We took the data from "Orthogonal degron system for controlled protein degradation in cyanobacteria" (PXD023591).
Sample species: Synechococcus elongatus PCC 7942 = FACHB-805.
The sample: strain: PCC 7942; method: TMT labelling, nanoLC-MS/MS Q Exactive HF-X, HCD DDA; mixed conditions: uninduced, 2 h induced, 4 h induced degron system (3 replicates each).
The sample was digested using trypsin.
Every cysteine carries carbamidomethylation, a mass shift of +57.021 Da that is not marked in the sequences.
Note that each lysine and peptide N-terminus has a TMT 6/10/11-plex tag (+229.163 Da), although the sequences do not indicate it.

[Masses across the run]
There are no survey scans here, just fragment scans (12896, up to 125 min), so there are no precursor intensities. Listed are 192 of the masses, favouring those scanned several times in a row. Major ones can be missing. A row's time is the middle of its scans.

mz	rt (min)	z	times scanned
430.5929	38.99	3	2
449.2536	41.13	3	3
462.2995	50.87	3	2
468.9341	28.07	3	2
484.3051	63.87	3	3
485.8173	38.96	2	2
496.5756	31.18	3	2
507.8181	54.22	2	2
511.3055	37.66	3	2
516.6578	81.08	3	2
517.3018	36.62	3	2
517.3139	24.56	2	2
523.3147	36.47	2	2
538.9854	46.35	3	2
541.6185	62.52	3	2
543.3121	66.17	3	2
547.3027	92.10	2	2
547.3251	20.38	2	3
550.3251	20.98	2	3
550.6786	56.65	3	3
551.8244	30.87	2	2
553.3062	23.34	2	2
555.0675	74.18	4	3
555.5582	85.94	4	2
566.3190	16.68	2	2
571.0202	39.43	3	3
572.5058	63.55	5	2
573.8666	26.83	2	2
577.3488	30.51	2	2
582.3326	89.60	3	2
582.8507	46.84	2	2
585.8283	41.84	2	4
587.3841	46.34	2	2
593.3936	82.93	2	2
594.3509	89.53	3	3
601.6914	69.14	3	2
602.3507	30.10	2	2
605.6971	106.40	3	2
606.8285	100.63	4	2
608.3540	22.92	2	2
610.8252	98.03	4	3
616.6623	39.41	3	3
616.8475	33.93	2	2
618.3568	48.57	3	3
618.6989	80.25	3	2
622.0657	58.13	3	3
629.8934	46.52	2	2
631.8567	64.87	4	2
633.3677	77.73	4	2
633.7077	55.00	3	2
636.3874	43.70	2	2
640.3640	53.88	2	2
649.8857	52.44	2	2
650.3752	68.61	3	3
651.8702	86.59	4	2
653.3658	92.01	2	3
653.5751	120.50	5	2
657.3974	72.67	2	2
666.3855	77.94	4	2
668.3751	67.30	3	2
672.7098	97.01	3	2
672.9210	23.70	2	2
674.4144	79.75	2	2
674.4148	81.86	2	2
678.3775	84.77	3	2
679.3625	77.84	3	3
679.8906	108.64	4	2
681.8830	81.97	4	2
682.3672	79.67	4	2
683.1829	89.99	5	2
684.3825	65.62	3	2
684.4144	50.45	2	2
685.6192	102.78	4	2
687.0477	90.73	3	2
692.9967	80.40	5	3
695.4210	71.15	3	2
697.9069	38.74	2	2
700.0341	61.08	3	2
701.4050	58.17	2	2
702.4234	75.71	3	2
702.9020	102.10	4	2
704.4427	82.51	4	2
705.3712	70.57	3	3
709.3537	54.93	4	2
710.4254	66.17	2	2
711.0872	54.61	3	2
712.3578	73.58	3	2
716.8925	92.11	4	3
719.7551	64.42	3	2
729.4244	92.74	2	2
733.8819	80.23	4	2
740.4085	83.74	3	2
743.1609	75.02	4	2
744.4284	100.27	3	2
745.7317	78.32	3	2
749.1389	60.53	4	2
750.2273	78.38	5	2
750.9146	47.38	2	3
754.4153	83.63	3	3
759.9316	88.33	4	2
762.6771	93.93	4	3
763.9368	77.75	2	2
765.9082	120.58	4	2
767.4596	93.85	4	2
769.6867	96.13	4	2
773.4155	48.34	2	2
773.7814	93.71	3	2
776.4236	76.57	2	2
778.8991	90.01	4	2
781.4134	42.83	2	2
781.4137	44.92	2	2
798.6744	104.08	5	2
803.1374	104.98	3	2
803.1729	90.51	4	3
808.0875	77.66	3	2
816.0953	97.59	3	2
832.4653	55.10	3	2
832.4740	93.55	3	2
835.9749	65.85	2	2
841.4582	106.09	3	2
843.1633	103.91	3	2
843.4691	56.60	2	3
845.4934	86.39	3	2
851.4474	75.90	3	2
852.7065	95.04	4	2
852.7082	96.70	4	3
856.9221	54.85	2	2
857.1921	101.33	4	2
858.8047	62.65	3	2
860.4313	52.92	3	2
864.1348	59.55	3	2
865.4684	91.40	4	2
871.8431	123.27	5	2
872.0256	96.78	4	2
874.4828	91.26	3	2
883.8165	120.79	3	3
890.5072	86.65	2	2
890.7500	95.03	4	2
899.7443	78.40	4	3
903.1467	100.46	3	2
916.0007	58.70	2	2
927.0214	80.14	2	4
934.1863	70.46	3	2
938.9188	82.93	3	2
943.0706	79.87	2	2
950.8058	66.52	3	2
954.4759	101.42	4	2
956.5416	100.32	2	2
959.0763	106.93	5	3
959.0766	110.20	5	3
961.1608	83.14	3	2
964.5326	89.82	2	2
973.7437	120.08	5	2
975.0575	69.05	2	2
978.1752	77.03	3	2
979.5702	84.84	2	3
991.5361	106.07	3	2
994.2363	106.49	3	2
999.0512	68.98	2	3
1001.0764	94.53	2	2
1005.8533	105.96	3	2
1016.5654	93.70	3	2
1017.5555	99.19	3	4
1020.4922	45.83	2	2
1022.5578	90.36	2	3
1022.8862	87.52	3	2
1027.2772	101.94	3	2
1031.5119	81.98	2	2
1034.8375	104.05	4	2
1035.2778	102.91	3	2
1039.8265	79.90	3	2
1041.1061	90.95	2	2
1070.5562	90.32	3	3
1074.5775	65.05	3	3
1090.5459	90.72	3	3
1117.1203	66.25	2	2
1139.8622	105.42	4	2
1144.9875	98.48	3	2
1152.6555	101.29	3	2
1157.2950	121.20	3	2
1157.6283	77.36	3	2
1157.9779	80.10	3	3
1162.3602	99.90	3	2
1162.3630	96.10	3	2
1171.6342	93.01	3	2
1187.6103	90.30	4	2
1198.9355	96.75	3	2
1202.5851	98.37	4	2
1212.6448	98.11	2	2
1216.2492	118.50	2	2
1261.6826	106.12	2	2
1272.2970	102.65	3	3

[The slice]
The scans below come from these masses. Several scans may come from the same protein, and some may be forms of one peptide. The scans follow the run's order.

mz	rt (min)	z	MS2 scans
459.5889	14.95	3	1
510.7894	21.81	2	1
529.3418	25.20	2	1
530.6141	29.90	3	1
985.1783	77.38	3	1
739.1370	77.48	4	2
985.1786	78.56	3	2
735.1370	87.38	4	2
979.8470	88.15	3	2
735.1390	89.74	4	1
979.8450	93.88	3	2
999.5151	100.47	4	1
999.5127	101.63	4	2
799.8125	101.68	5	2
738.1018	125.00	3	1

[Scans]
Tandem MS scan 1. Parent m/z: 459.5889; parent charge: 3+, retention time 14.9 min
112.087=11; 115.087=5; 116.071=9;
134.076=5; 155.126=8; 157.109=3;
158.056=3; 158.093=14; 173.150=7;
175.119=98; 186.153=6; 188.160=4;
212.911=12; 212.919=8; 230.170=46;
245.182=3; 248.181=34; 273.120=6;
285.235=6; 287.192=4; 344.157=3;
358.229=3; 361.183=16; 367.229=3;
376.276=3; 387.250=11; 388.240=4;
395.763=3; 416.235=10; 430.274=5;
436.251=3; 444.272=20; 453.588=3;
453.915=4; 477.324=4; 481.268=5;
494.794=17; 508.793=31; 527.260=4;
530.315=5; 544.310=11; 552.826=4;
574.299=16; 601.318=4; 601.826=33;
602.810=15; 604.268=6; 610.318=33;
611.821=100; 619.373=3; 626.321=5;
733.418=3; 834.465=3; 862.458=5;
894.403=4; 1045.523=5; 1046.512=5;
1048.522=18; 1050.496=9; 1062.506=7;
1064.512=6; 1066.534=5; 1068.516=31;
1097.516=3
First choice: GEKNEADR
Probability correct: 0.99
What each peak is: 175.12 -> y(1) | 361.18 -> y(3) | 604.27 -> y(5) | 481.27 -> y(6)(2+) | 287.19 -> b(1) | 416.24 -> b(2) | 387.25 -> b(3)(2+) | 444.27 -> b(4)(2+) | 508.79 -> b(5)(2+) | 544.31 -> b(6)(2+) | 601.83 -> b(7)(2+) | 157.11 -> y(1)-H2O | 158.09 -> y(1)-NH3 | 273.12 -> y(2)-NH3 | 344.16 -> y(3)-NH3 | 388.24 -> a(2) | 453.59 -> prec-H2O(3+) | 453.92 -> prec-NH3(3+) | 112.09 -> immonium R-NH3 | 230.17 -> tag ion

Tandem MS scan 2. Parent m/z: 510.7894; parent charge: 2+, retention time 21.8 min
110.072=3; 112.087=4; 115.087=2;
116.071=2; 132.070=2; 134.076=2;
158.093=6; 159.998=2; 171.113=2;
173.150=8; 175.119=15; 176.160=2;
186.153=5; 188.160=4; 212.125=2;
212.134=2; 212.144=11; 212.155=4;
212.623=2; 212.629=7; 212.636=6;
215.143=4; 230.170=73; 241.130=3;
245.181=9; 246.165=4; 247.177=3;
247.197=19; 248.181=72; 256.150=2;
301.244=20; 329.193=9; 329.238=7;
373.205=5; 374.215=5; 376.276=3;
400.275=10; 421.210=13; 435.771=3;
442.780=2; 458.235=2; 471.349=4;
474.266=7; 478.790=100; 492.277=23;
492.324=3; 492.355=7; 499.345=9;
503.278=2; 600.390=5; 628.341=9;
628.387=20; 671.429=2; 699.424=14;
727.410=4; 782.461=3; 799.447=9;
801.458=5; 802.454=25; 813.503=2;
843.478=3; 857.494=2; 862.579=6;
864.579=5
First choice: VAVEAM[+15.9949]R
Probability correct: 0.99
What each peak is: 175.12 -> y(1) | 329.24 -> b(1) | 400.28 -> b(2) | 499.35 -> b(3) | 628.39 -> b(4) | 699.42 -> b(5) | 158.09 -> y(1)-NH3 | 329.19 -> y(3)-CH4SO | 458.24 -> y(4)-CH4SO | 628.34 -> y(6)-CH4SO | 782.46 -> b(6)-CH4SO | 301.24 -> a(1) | 471.35 -> a(3) | 600.39 -> a(4) | 671.43 -> a(5) | 478.79 -> prec-CH4SO(2+) | 112.09 -> immonium R-NH3 | 230.17 -> tag ion

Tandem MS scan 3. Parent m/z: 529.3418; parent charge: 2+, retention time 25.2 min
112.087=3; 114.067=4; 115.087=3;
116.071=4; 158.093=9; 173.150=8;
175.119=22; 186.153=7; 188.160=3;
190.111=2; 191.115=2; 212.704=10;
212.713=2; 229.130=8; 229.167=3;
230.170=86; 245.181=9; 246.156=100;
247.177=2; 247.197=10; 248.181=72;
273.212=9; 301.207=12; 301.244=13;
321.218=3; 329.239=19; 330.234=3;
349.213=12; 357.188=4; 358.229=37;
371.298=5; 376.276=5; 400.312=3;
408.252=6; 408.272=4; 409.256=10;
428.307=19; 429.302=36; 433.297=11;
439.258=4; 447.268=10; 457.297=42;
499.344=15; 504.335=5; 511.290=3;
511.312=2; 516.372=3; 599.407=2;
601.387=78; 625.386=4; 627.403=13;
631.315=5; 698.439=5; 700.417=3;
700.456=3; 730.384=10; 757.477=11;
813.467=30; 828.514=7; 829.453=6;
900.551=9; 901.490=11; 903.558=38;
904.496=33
First choice: AGVPAGK
Probability correct: 0.99
What each peak is: 376.28 -> y(1) | 433.30 -> y(2) | 504.34 -> y(3) | 601.39 -> y(4) | 700.46 -> y(5) | 757.48 -> y(6) | 301.21 -> b(1) | 358.23 -> b(2) | 457.30 -> b(3) | 625.39 -> b(5) | 273.21 -> a(1) | 330.23 -> a(2) | 429.30 -> a(3) | 230.17 -> tag ion
Probable second peptide in the scan: VVAQADAR (2+), giving 175.12 -> y(1) | 246.16 -> y(2) | 428.31 -> b(2) | 499.34 -> b(3) | 627.40 -> b(4) | 631.32 -> y(6) | 698.44 -> b(5) | 730.38 -> y(7) | 813.47 -> b(6)

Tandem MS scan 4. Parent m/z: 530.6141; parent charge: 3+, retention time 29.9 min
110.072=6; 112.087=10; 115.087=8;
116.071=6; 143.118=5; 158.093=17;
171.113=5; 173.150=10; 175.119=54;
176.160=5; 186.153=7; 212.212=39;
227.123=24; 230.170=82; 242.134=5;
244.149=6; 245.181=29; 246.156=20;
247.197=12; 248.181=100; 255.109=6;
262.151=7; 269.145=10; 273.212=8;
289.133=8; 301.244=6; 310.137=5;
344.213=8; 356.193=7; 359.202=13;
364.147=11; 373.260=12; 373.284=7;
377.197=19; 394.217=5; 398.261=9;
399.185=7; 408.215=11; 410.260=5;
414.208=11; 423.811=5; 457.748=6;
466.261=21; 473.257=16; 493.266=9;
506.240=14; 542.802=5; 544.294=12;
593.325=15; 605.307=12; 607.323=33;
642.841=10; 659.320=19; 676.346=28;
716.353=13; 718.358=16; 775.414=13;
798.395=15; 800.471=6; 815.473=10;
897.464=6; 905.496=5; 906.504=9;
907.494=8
First choice: NEADRVAVEAMR
Probability correct: 0.99
What each peak is: 175.12 -> y(1) | 377.20 -> y(3) | 506.24 -> y(4) | 605.31 -> y(5) | 676.35 -> y(6) | 775.41 -> y(7) | 466.26 -> y(8)(2+) | 344.21 -> b(1) | 473.26 -> b(2) | 544.29 -> b(3) | 659.32 -> b(4) | 408.22 -> b(5)(2+) | 457.75 -> b(6)(2+) | 493.27 -> b(7)(2+) | 542.80 -> b(8)(2+) | 607.32 -> b(9)(2+) | 642.84 -> b(10)(2+) | 158.09 -> y(1)-NH3 | 289.13 -> y(2)-NH3 | 798.40 -> b(5)-NH3 | 897.46 -> b(6)-NH3 | 112.09 -> immonium R-NH3 | 230.17 -> tag ion

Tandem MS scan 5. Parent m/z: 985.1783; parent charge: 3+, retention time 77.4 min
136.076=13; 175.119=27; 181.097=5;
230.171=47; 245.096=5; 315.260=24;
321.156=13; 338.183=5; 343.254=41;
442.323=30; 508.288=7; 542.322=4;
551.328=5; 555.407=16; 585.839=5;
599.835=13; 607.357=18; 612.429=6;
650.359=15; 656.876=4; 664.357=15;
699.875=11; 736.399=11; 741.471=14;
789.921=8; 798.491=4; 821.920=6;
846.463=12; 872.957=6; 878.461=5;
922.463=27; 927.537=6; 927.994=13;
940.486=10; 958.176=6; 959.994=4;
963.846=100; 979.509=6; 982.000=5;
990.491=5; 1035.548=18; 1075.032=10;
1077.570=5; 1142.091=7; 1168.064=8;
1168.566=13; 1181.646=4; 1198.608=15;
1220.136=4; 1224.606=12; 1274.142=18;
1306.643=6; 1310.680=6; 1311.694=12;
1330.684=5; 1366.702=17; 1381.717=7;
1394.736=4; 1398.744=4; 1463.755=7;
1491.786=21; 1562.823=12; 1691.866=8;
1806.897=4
First choice: IVIGEGERDEAPM[+15.9949]LYIGEEVGIYR
Probability correct: 0.99
What each peak is: 175.12 -> y(1) | 338.18 -> y(2) | 508.29 -> y(4) | 607.36 -> y(5) | 736.40 -> y(6) | 922.46 -> y(8) | 1035.55 -> y(9) | 1198.61 -> y(10) | 1311.69 -> y(11) | 343.25 -> b(1) | 442.32 -> b(2) | 555.41 -> b(3) | 612.43 -> b(4) | 741.47 -> b(5) | 798.49 -> b(6) | 927.54 -> b(7) | 542.32 -> b(8)(2+) | 599.84 -> b(9)(2+) | 664.36 -> b(10)(2+) | 1398.74 -> b(11) | 699.88 -> b(11)(2+) | 821.92 -> b(13)(2+) | 878.46 -> b(14)(2+) | 959.99 -> b(15)(2+) | 321.16 -> y(2)-NH3 | 1394.74 -> y(12)-CH4SO | 1491.79 -> y(13)-CH4SO | 1562.82 -> y(14)-CH4SO | 1691.87 -> y(15)-CH4SO | 1806.90 -> y(16)-CH4SO | 1181.65 -> b(9)-NH3 | 1310.68 -> b(10)-NH3 | 1381.72 -> b(11)-NH3 | 315.26 -> a(1) | 963.85 -> prec-CH4SO(3+) | 979.51 -> prec-NH3(3+) | 245.10 -> internal PM[+15.9949] | 136.08 -> immonium Y | 230.17 -> tag ion

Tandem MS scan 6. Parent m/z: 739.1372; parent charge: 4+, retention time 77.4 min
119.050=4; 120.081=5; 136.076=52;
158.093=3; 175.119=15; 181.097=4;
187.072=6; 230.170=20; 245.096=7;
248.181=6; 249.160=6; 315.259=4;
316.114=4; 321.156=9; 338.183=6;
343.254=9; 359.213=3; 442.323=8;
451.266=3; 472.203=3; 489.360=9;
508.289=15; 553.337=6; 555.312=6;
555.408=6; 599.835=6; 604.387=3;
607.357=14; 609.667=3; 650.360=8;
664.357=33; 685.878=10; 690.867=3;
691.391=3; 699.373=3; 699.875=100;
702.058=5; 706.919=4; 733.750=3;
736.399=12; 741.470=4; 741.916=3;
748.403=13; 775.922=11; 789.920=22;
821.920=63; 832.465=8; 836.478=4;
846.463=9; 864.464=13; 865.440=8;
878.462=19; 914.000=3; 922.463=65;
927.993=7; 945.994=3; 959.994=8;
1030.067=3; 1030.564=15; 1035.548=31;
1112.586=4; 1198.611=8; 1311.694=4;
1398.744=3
The same neutral mass as scan 5, in a different charge state and at about the same time. Shared peaks include that scan's y(2), y(4), y(5), y(6), y(8), y(9), y(10) and y(11).
First choice: IVIGEGERDEAPM[+15.9949]LYIGEEVGIYR
Probability correct: 0.99
What each peak is: 175.12 -> y(1) | 338.18 -> y(2) | 451.27 -> y(3) | 508.29 -> y(4) | 607.36 -> y(5) | 736.40 -> y(6) | 865.44 -> y(7) | 922.46 -> y(8) | 1035.55 -> y(9) | 1198.61 -> y(10) | 1311.69 -> y(11) | 343.25 -> b(1) | 442.32 -> b(2) | 555.41 -> b(3) | 741.47 -> b(5) | 599.84 -> b(9)(2+) | 664.36 -> b(10)(2+) | 1398.74 -> b(11) | 699.88 -> b(11)(2+) | 748.40 -> b(12)(2+) | 821.92 -> b(13)(2+) | 878.46 -> b(14)(2+) | 959.99 -> b(15)(2+) | 158.09 -> y(1)-NH3 | 321.16 -> y(2)-NH3 | 690.87 -> b(11)-H2O(2+) | 315.26 -> a(1) | 187.07 -> internal GE | 245.10 -> internal PM[+15.9949] | 316.11 -> internal EGE | 136.08 -> immonium Y | 230.17 -> tag ion

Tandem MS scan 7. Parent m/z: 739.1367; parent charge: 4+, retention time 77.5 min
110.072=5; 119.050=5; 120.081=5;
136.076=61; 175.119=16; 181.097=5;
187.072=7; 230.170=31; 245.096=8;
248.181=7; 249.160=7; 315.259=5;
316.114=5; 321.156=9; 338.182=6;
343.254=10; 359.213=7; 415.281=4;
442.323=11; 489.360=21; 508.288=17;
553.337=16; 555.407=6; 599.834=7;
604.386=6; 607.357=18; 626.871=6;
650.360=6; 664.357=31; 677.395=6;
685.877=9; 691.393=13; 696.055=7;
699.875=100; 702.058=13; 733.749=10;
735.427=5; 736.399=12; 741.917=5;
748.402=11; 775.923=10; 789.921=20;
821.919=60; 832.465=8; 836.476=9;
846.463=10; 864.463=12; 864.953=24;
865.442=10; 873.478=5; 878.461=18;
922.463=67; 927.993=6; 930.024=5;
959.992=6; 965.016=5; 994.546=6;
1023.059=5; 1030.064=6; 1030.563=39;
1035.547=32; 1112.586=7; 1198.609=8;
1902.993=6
Same precursor as scan 6 and at about the same time. Recurring here: scan 6's y(2), y(4), y(5), y(6), y(7), y(8), y(9) and y(10).
First choice: IVIGEGERDEAPM[+15.9949]LYIGEEVGIYR
Probability correct: 0.99
What each peak is: 175.12 -> y(1) | 338.18 -> y(2) | 508.29 -> y(4) | 607.36 -> y(5) | 736.40 -> y(6) | 865.44 -> y(7) | 922.46 -> y(8) | 1035.55 -> y(9) | 1198.61 -> y(10) | 343.25 -> b(1) | 442.32 -> b(2) | 555.41 -> b(3) | 599.83 -> b(9)(2+) | 664.36 -> b(10)(2+) | 699.88 -> b(11)(2+) | 748.40 -> b(12)(2+) | 821.92 -> b(13)(2+) | 878.46 -> b(14)(2+) | 959.99 -> b(15)(2+) | 321.16 -> y(2)-NH3 | 315.26 -> a(1) | 187.07 -> internal GE | 245.10 -> internal PM[+15.9949] | 316.11 -> internal EGE | 136.08 -> immonium Y | 230.17 -> tag ion
Probable second peptide in the scan: EIKFEFETMDKL (3+), giving 489.36 -> y(2) | 604.39 -> y(3) | 735.43 -> y(4) | 836.48 -> y(5) | 1112.59 -> y(7)

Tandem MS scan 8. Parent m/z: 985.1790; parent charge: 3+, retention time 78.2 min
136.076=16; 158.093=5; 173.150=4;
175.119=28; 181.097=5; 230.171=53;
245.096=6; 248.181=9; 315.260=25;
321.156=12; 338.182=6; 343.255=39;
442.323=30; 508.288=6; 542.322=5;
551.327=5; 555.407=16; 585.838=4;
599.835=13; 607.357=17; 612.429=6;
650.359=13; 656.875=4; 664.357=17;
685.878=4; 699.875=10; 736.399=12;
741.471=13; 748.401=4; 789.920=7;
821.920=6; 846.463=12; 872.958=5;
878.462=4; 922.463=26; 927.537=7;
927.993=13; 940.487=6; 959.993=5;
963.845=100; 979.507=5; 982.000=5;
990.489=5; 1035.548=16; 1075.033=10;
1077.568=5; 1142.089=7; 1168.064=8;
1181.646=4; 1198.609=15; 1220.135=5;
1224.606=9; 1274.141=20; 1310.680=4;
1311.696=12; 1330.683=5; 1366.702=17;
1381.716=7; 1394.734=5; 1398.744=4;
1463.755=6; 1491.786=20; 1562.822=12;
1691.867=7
Same precursor as scan 5. The peaks in common include scan 5's y(2), y(4), y(5), y(6), y(8), y(9), y(10) and y(11).
First choice: IVIGEGERDEAPM[+15.9949]LYIGEEVGIYR
Probability correct: 0.99
What each peak is: 175.12 -> y(1) | 338.18 -> y(2) | 508.29 -> y(4) | 607.36 -> y(5) | 736.40 -> y(6) | 922.46 -> y(8) | 1035.55 -> y(9) | 1198.61 -> y(10) | 1311.70 -> y(11) | 343.26 -> b(1) | 442.32 -> b(2) | 555.41 -> b(3) | 612.43 -> b(4) | 741.47 -> b(5) | 927.54 -> b(7) | 542.32 -> b(8)(2+) | 599.84 -> b(9)(2+) | 664.36 -> b(10)(2+) | 1398.74 -> b(11) | 699.88 -> b(11)(2+) | 748.40 -> b(12)(2+) | 821.92 -> b(13)(2+) | 878.46 -> b(14)(2+) | 959.99 -> b(15)(2+) | 158.09 -> y(1)-NH3 | 321.16 -> y(2)-NH3 | 1394.73 -> y(12)-CH4SO | 1491.79 -> y(13)-CH4SO | 1562.82 -> y(14)-CH4SO | 1691.87 -> y(15)-CH4SO | 1181.65 -> b(9)-NH3 | 1310.68 -> b(10)-NH3 | 1381.72 -> b(11)-NH3 | 315.26 -> a(1) | 963.85 -> prec-CH4SO(3+) | 979.51 -> prec-NH3(3+) | 245.10 -> internal PM[+15.9949] | 136.08 -> immonium Y | 230.17 -> tag ion

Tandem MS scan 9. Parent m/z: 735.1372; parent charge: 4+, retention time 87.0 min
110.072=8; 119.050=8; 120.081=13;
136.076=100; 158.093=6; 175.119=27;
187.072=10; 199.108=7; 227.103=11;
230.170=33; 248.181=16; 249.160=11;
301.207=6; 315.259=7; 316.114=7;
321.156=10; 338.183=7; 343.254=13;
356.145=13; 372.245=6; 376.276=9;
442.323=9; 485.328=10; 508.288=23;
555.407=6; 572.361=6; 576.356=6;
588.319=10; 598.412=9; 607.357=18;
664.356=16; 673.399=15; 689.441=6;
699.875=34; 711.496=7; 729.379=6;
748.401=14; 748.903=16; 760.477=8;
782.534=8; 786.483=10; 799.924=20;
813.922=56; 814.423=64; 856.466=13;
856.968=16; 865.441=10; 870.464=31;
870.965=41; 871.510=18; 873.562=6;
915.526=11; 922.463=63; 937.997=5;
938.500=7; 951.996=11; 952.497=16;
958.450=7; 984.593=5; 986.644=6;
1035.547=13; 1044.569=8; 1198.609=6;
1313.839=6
Against scan 5, the neutral mass is about 15.99 Da lighter. Recurring here: that scan's b(11)(2+), y(1), y(2), y(4), y(5), y(8), y(9) and y(10). Shifted by that mass, divided by the ion's charge: scan 5's b(13)(2+) to 813.92, b(14)(2+) to 870.46, b(15)(2+) to 952.00.
First choice: IVIGEGERDEAPMLYIGEEVGIYR
Probability correct: 0.99
What each peak is: 175.12 -> y(1) | 338.18 -> y(2) | 508.29 -> y(4) | 607.36 -> y(5) | 865.44 -> y(7) | 922.46 -> y(8) | 1035.55 -> y(9) | 1198.61 -> y(10) | 343.25 -> b(1) | 442.32 -> b(2) | 555.41 -> b(3) | 664.36 -> b(10)(2+) | 699.88 -> b(11)(2+) | 748.40 -> b(12)(2+) | 813.92 -> b(13)(2+) | 870.46 -> b(14)(2+) | 952.00 -> b(15)(2+) | 158.09 -> y(1)-NH3 | 321.16 -> y(2)-NH3 | 315.26 -> a(1) | 187.07 -> internal GE | 316.11 -> internal EGE | 136.08 -> immonium Y | 230.17 -> tag ion | 748.90 -> b(12)(2+) M+1 | 814.42 -> b(13)(2+) M+1 | 870.97 -> b(14)(2+) M+1 | 952.50 -> b(15)(2+) M+1

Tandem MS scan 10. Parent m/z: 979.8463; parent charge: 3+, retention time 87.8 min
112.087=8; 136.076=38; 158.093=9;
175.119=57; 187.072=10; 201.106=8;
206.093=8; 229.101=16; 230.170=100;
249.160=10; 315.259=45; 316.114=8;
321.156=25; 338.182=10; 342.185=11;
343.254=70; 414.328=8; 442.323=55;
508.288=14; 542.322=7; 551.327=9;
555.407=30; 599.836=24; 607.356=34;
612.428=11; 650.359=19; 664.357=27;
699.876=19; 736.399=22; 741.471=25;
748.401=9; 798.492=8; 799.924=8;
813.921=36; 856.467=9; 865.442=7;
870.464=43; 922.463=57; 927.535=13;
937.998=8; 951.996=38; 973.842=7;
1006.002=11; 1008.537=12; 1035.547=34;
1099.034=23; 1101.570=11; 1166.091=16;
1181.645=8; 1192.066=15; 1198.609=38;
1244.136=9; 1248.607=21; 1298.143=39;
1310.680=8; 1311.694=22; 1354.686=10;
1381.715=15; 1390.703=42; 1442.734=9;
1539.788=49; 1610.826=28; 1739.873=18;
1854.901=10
Same neutral mass as scan 9, in a different charge state. The peaks in common include that scan's y(1), y(2), y(4), y(5), y(7), y(8), y(9) and y(10).
First choice: IVIGEGERDEAPMLYIGEEVGIYR
Probability correct: 0.99
What each peak is: 175.12 -> y(1) | 338.18 -> y(2) | 508.29 -> y(4) | 607.36 -> y(5) | 736.40 -> y(6) | 865.44 -> y(7) | 922.46 -> y(8) | 1035.55 -> y(9) | 1198.61 -> y(10) | 1311.69 -> y(11) | 1442.73 -> y(12) | 1539.79 -> y(13) | 1610.83 -> y(14) | 1739.87 -> y(15) | 1854.90 -> y(16) | 1006.00 -> y(17)(2+) | 1099.03 -> y(19)(2+) | 1192.07 -> y(21)(2+) | 1248.61 -> y(22)(2+) | 1298.14 -> y(23)(2+) | 343.25 -> b(1) | 442.32 -> b(2) | 555.41 -> b(3) | 612.43 -> b(4) | 741.47 -> b(5) | 798.49 -> b(6) | 927.54 -> b(7) | 542.32 -> b(8)(2+) | 599.84 -> b(9)(2+) | 664.36 -> b(10)(2+) | 699.88 -> b(11)(2+) | 748.40 -> b(12)(2+) | 813.92 -> b(13)(2+) | 870.46 -> b(14)(2+) | 952.00 -> b(15)(2+) | 1008.54 -> b(16)(2+) | 1101.57 -> b(18)(2+) | 1166.09 -> b(19)(2+) | 1244.14 -> b(21)(2+) | 158.09 -> y(1)-NH3 | 321.16 -> y(2)-NH3 | 1181.65 -> b(9)-NH3 | 1310.68 -> b(10)-NH3 | 1381.72 -> b(11)-NH3 | 315.26 -> a(1) | 414.33 -> a(2) | 973.84 -> prec-H2O(3+) | 187.07 -> internal GE | 201.11 -> internal PM-CO | 229.10 -> internal PM | 316.11 -> internal EGE | 342.19 -> internal PML | 112.09 -> immonium R-NH3 | 136.08 -> immonium Y | 230.17 -> tag ion

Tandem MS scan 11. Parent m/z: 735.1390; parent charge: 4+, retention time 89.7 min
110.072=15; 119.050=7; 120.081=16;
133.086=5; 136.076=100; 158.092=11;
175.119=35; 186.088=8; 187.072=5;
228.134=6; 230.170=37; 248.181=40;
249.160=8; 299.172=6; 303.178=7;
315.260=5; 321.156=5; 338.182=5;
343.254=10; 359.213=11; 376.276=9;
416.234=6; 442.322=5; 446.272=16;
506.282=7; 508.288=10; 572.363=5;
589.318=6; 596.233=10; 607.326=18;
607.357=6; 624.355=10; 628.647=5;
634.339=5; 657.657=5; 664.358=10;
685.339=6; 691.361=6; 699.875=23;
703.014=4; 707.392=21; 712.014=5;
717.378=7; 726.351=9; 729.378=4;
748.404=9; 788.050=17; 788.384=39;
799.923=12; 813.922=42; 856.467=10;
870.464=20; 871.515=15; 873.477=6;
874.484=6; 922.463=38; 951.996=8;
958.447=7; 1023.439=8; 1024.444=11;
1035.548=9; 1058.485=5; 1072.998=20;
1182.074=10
The same precursor as scan 9, but 3 min later. The peaks in common include that scan's b(14)(2+), b(15)(2+), y(1), y(2), y(4), y(5), y(8) and y(9).
First choice: IVIGEGERDEAPMLYIGEEVGIYR
Probability correct: 0.99
What each peak is: 175.12 -> y(1) | 338.18 -> y(2) | 508.29 -> y(4) | 607.36 -> y(5) | 922.46 -> y(8) | 1035.55 -> y(9) | 343.25 -> b(1) | 442.32 -> b(2) | 664.36 -> b(10)(2+) | 699.88 -> b(11)(2+) | 748.40 -> b(12)(2+) | 813.92 -> b(13)(2+) | 870.46 -> b(14)(2+) | 952.00 -> b(15)(2+) | 158.09 -> y(1)-NH3 | 321.16 -> y(2)-NH3 | 691.36 -> b(11)-NH3(2+) | 315.26 -> a(1) | 187.07 -> internal GE | 136.08 -> immonium Y | 230.17 -> tag ion

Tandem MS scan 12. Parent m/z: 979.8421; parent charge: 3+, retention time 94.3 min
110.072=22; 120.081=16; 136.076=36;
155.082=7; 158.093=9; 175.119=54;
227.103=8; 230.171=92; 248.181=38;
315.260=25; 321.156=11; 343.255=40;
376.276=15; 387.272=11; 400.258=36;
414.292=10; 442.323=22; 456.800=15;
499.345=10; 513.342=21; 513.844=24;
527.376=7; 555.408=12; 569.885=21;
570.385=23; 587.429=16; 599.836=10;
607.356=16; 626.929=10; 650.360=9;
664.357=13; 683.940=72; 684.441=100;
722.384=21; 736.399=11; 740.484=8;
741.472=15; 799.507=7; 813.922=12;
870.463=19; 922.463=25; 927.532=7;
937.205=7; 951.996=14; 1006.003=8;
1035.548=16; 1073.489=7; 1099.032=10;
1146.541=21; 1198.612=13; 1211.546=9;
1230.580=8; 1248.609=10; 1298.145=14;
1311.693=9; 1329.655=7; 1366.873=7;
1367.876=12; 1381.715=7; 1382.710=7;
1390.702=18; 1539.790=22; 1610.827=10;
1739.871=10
Same precursor as scan 10, but 6 min later. Shared peaks include scan 10's y(11), y(13), y(14), y(15), y(17)(2+), y(19)(2+), y(22)(2+) and y(23)(2+).
First choice: IVIGEGERDEAPMLYIGEEVGIYR
Probability correct: 0.99
What each peak is: 175.12 -> y(1) | 607.36 -> y(5) | 736.40 -> y(6) | 922.46 -> y(8) | 1035.55 -> y(9) | 1198.61 -> y(10) | 1311.69 -> y(11) | 1539.79 -> y(13) | 1610.83 -> y(14) | 1739.87 -> y(15) | 1006.00 -> y(17)(2+) | 1099.03 -> y(19)(2+) | 1248.61 -> y(22)(2+) | 1298.15 -> y(23)(2+) | 343.26 -> b(1) | 442.32 -> b(2) | 555.41 -> b(3) | 741.47 -> b(5) | 927.53 -> b(7) | 599.84 -> b(9)(2+) | 664.36 -> b(10)(2+) | 813.92 -> b(13)(2+) | 870.46 -> b(14)(2+) | 952.00 -> b(15)(2+) | 158.09 -> y(1)-NH3 | 321.16 -> y(2)-NH3 | 1381.72 -> b(11)-NH3 | 315.26 -> a(1) | 136.08 -> immonium Y | 230.17 -> tag ion | 1382.71 -> b(11)-NH3 M+1

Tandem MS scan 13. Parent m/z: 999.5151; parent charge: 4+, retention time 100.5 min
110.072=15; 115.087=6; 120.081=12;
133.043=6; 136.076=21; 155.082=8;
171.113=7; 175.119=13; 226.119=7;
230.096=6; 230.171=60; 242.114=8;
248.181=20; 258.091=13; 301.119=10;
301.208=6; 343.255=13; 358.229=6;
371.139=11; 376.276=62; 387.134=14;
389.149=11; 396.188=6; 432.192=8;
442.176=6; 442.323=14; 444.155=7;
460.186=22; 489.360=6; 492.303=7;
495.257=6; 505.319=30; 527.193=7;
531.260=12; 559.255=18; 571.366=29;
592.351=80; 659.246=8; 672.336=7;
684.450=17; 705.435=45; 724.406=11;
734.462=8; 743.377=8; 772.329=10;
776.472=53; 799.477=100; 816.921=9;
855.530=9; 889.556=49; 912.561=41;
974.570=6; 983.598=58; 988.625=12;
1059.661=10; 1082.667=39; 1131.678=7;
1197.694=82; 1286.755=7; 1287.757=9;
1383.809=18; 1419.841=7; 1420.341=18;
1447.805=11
First choice: LVEIDIAVDPCEGTNLCAYGQPGSM[+15.9949]AVLAISEK
Probability correct: 0.98
What each peak is: 376.28 -> y(1) | 505.32 -> y(2) | 592.35 -> y(3) | 705.44 -> y(4) | 776.47 -> y(5) | 889.56 -> y(6) | 988.63 -> y(7) | 1059.66 -> y(8) | 1447.81 -> y(12) | 724.41 -> y(12)(2+) | 343.26 -> b(1) | 442.32 -> b(2) | 571.37 -> b(3) | 684.45 -> b(4) | 799.48 -> b(5) | 912.56 -> b(6) | 983.60 -> b(7) | 1082.67 -> b(8) | 1197.69 -> b(9) | 1286.76 -> y(11)-CH4SO | 1383.81 -> y(12)-CH4SO | 155.08 -> internal PG | 171.11 -> internal AV | 226.12 -> internal QP | 230.10 -> internal PC-CO | 242.11 -> internal PGS | 258.09 -> internal PC | 387.13 -> internal PCE | 389.15 -> internal PGSM[+15.9949] | 444.16 -> internal PCEG | 460.19 -> internal PGSM[+15.9949]A | 559.26 -> internal PGSM[+15.9949]AV | 659.25 -> internal PCEGTN | 133.04 -> immonium C(cam) | 136.08 -> immonium Y | 230.17 -> tag ion | 1287.76 -> y(11)-CH4SO M+1

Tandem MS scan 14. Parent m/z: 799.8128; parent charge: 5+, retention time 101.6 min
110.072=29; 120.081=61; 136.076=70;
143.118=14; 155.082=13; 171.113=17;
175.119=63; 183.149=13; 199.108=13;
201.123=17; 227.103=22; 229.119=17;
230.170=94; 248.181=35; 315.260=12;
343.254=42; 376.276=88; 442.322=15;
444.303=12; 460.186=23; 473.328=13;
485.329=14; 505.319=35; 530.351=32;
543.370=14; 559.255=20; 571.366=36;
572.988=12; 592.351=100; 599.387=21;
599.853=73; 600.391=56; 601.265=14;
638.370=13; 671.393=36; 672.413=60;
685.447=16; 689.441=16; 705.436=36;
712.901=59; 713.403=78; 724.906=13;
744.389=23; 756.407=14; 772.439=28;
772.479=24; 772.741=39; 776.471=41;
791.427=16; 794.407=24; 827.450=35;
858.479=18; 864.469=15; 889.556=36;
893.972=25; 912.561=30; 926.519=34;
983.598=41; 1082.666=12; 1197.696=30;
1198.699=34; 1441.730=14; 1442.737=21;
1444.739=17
The same neutral mass as scan 13, at another charge. Recurring here: that scan's b(8), b(9), y(1), y(2), y(3), y(4), y(5) and y(6).
First choice: LVEIDIAVDPCEGTNLCAYGQPGSM[+15.9949]AVLAISEK
Probability correct: 0.90
What each peak is: 376.28 -> y(1) | 505.32 -> y(2) | 592.35 -> y(3) | 705.44 -> y(4) | 776.47 -> y(5) | 889.56 -> y(6) | 343.25 -> b(1) | 442.32 -> b(2) | 571.37 -> b(3) | 912.56 -> b(6) | 983.60 -> b(7) | 1082.67 -> b(8) | 1197.70 -> b(9) | 315.26 -> a(1) | 543.37 -> a(3) | 460.19 -> internal PGSM[+15.9949]A | 559.26 -> internal PGSM[+15.9949]AV | 136.08 -> immonium Y | 230.17 -> tag ion | 1198.70 -> b(9) M+1

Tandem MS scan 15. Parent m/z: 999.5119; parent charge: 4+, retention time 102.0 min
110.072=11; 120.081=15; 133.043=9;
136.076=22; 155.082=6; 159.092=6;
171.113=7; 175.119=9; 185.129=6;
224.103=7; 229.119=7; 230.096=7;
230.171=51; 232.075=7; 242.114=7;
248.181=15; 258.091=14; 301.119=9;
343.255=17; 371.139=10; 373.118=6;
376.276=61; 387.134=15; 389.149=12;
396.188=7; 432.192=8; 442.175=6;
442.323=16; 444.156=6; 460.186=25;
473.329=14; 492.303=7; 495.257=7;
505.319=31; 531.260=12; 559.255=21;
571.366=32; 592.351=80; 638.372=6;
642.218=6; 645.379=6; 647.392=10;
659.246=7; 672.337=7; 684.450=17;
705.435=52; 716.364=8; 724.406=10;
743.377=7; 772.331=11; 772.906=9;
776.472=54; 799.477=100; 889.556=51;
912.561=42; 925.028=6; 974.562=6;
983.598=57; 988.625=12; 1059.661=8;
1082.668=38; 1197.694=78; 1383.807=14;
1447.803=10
The same neutral mass as scan 14, in a different charge state and at about the same time. The peaks in common include scan 14's b(8), b(9), y(1), y(2), y(3), y(4), y(5) and y(6).
First choice: LVEIDIAVDPCEGTNLCAYGQPGSM[+15.9949]AVLAISEK
Probability correct: 0.98
What each peak is: 376.28 -> y(1) | 505.32 -> y(2) | 592.35 -> y(3) | 705.44 -> y(4) | 776.47 -> y(5) | 889.56 -> y(6) | 988.63 -> y(7) | 1059.66 -> y(8) | 1447.80 -> y(12) | 724.41 -> y(12)(2+) | 343.26 -> b(1) | 442.32 -> b(2) | 571.37 -> b(3) | 684.45 -> b(4) | 799.48 -> b(5) | 912.56 -> b(6) | 983.60 -> b(7) | 1082.67 -> b(8) | 1197.69 -> b(9) | 1383.81 -> y(12)-CH4SO | 155.08 -> internal PG | 171.11 -> internal AV | 185.13 -> internal IA | 224.10 -> internal PGS-H2O | 229.12 -> internal VE | 230.10 -> internal PC-CO | 232.08 -> internal CA | 242.11 -> internal PGS | 258.09 -> internal PC | 373.12 -> internal DPC | 387.13 -> internal PCE | 389.15 -> internal PGSM[+15.9949] | 444.16 -> internal PCEG | 460.19 -> internal PGSM[+15.9949]A | 559.26 -> internal PGSM[+15.9949]AV | 659.25 -> internal PCEGTN | 133.04 -> immonium C(cam) | 136.08 -> immonium Y | 230.17 -> tag ion

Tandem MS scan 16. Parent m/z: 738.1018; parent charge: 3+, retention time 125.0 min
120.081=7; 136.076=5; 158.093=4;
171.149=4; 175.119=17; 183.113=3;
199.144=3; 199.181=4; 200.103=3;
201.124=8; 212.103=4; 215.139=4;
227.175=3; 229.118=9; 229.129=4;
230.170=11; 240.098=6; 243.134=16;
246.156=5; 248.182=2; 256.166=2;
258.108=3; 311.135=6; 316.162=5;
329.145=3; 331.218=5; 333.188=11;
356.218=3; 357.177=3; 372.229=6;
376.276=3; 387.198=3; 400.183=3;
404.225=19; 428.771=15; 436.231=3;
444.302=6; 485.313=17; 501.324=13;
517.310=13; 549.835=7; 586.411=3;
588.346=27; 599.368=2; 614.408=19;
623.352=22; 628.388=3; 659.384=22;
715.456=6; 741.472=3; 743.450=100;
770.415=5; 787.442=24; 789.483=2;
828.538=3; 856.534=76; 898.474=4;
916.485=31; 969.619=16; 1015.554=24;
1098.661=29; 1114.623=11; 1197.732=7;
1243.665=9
First choice: TIGLEIIEVVEQAAIASAR
Probability correct: 0.99
What each peak is: 175.12 -> y(1) | 246.16 -> y(2) | 333.19 -> y(3) | 404.23 -> y(4) | 517.31 -> y(5) | 588.35 -> y(6) | 659.38 -> y(7) | 787.44 -> y(8) | 916.49 -> y(9) | 1015.55 -> y(10) | 1114.62 -> y(11) | 1243.67 -> y(12) | 331.22 -> b(1) | 444.30 -> b(2) | 501.32 -> b(3) | 614.41 -> b(4) | 743.45 -> b(5) | 856.53 -> b(6) | 969.62 -> b(7) | 1098.66 -> b(8) | 1197.73 -> b(9) | 158.09 -> y(1)-NH3 | 229.13 -> y(2)-NH3 | 316.16 -> y(3)-NH3 | 387.20 -> y(4)-NH3 | 770.42 -> y(8)-NH3 | 898.47 -> y(9)-H2O | 586.41 -> a(4) | 715.46 -> a(5) | 828.54 -> a(6) | 171.15 -> internal VV-CO | 199.14 -> internal VV | 199.18 -> internal II-CO | 200.10 -> internal QA | 201.12 -> internal EV-CO | 215.14 -> internal LE-CO | 227.18 -> internal II | 229.12 -> internal EV | 240.10 -> internal EQ-H2O | 243.13 -> internal LE | 256.17 -> internal AAI | 258.11 -> internal EQ | 311.14 -> internal EQA-H2O | 329.15 -> internal EQA | 356.22 -> internal LEI | 357.18 -> internal VEQ | 400.18 -> internal EQAA | 230.17 -> tag ion

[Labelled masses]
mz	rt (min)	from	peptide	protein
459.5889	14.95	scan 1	GEKNEADR	Synpcc7942_0505
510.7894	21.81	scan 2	VAVEAM[+15.9949]R	Synpcc7942_0505
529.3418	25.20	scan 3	AGVPAGK	Synpcc7942_0505
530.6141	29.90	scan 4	NEADRVAVEAMR	Synpcc7942_0505
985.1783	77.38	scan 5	IVIGEGERDEAPM[+15.9949]LYIGEEVGIYR	Synpcc7942_0505
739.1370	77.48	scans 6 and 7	IVIGEGERDEAPM[+15.9949]LYIGEEVGIYR	Synpcc7942_0505
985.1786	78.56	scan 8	IVIGEGERDEAPM[+15.9949]LYIGEEVGIYR	Synpcc7942_0505
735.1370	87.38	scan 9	IVIGEGERDEAPMLYIGEEVGIYR	Synpcc7942_0505
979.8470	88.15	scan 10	IVIGEGERDEAPMLYIGEEVGIYR	Synpcc7942_0505
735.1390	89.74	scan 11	IVIGEGERDEAPMLYIGEEVGIYR	Synpcc7942_0505
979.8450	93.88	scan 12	IVIGEGERDEAPMLYIGEEVGIYR	Synpcc7942_0505
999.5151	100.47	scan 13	LVEIDIAVDPCEGTNLCAYGQPGSM[+15.9949]AVLAISEK	Synpcc7942_0505
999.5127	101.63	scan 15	LVEIDIAVDPCEGTNLCAYGQPGSM[+15.9949]AVLAISEK	Synpcc7942_0505
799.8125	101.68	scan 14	LVEIDIAVDPCEGTNLCAYGQPGSM[+15.9949]AVLAISEK	Synpcc7942_0505
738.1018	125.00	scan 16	TIGLEIIEVVEQAAIASAR	Synpcc7942_0505

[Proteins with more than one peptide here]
- Scans 1, 2, 3, 4, 5, 6, 7, 8, 9, 10, 11, 12, 13, 14, 15 and 16: 7 peptides of D-fructose 1,6-bisphosphatase class 2/sedoheptulose 1,7-bisphosphatase (Synpcc7942_0505, Q31QY2). These scans cover residues 4-22, 27-41, 53-76 and 82-121 of its 345 residues.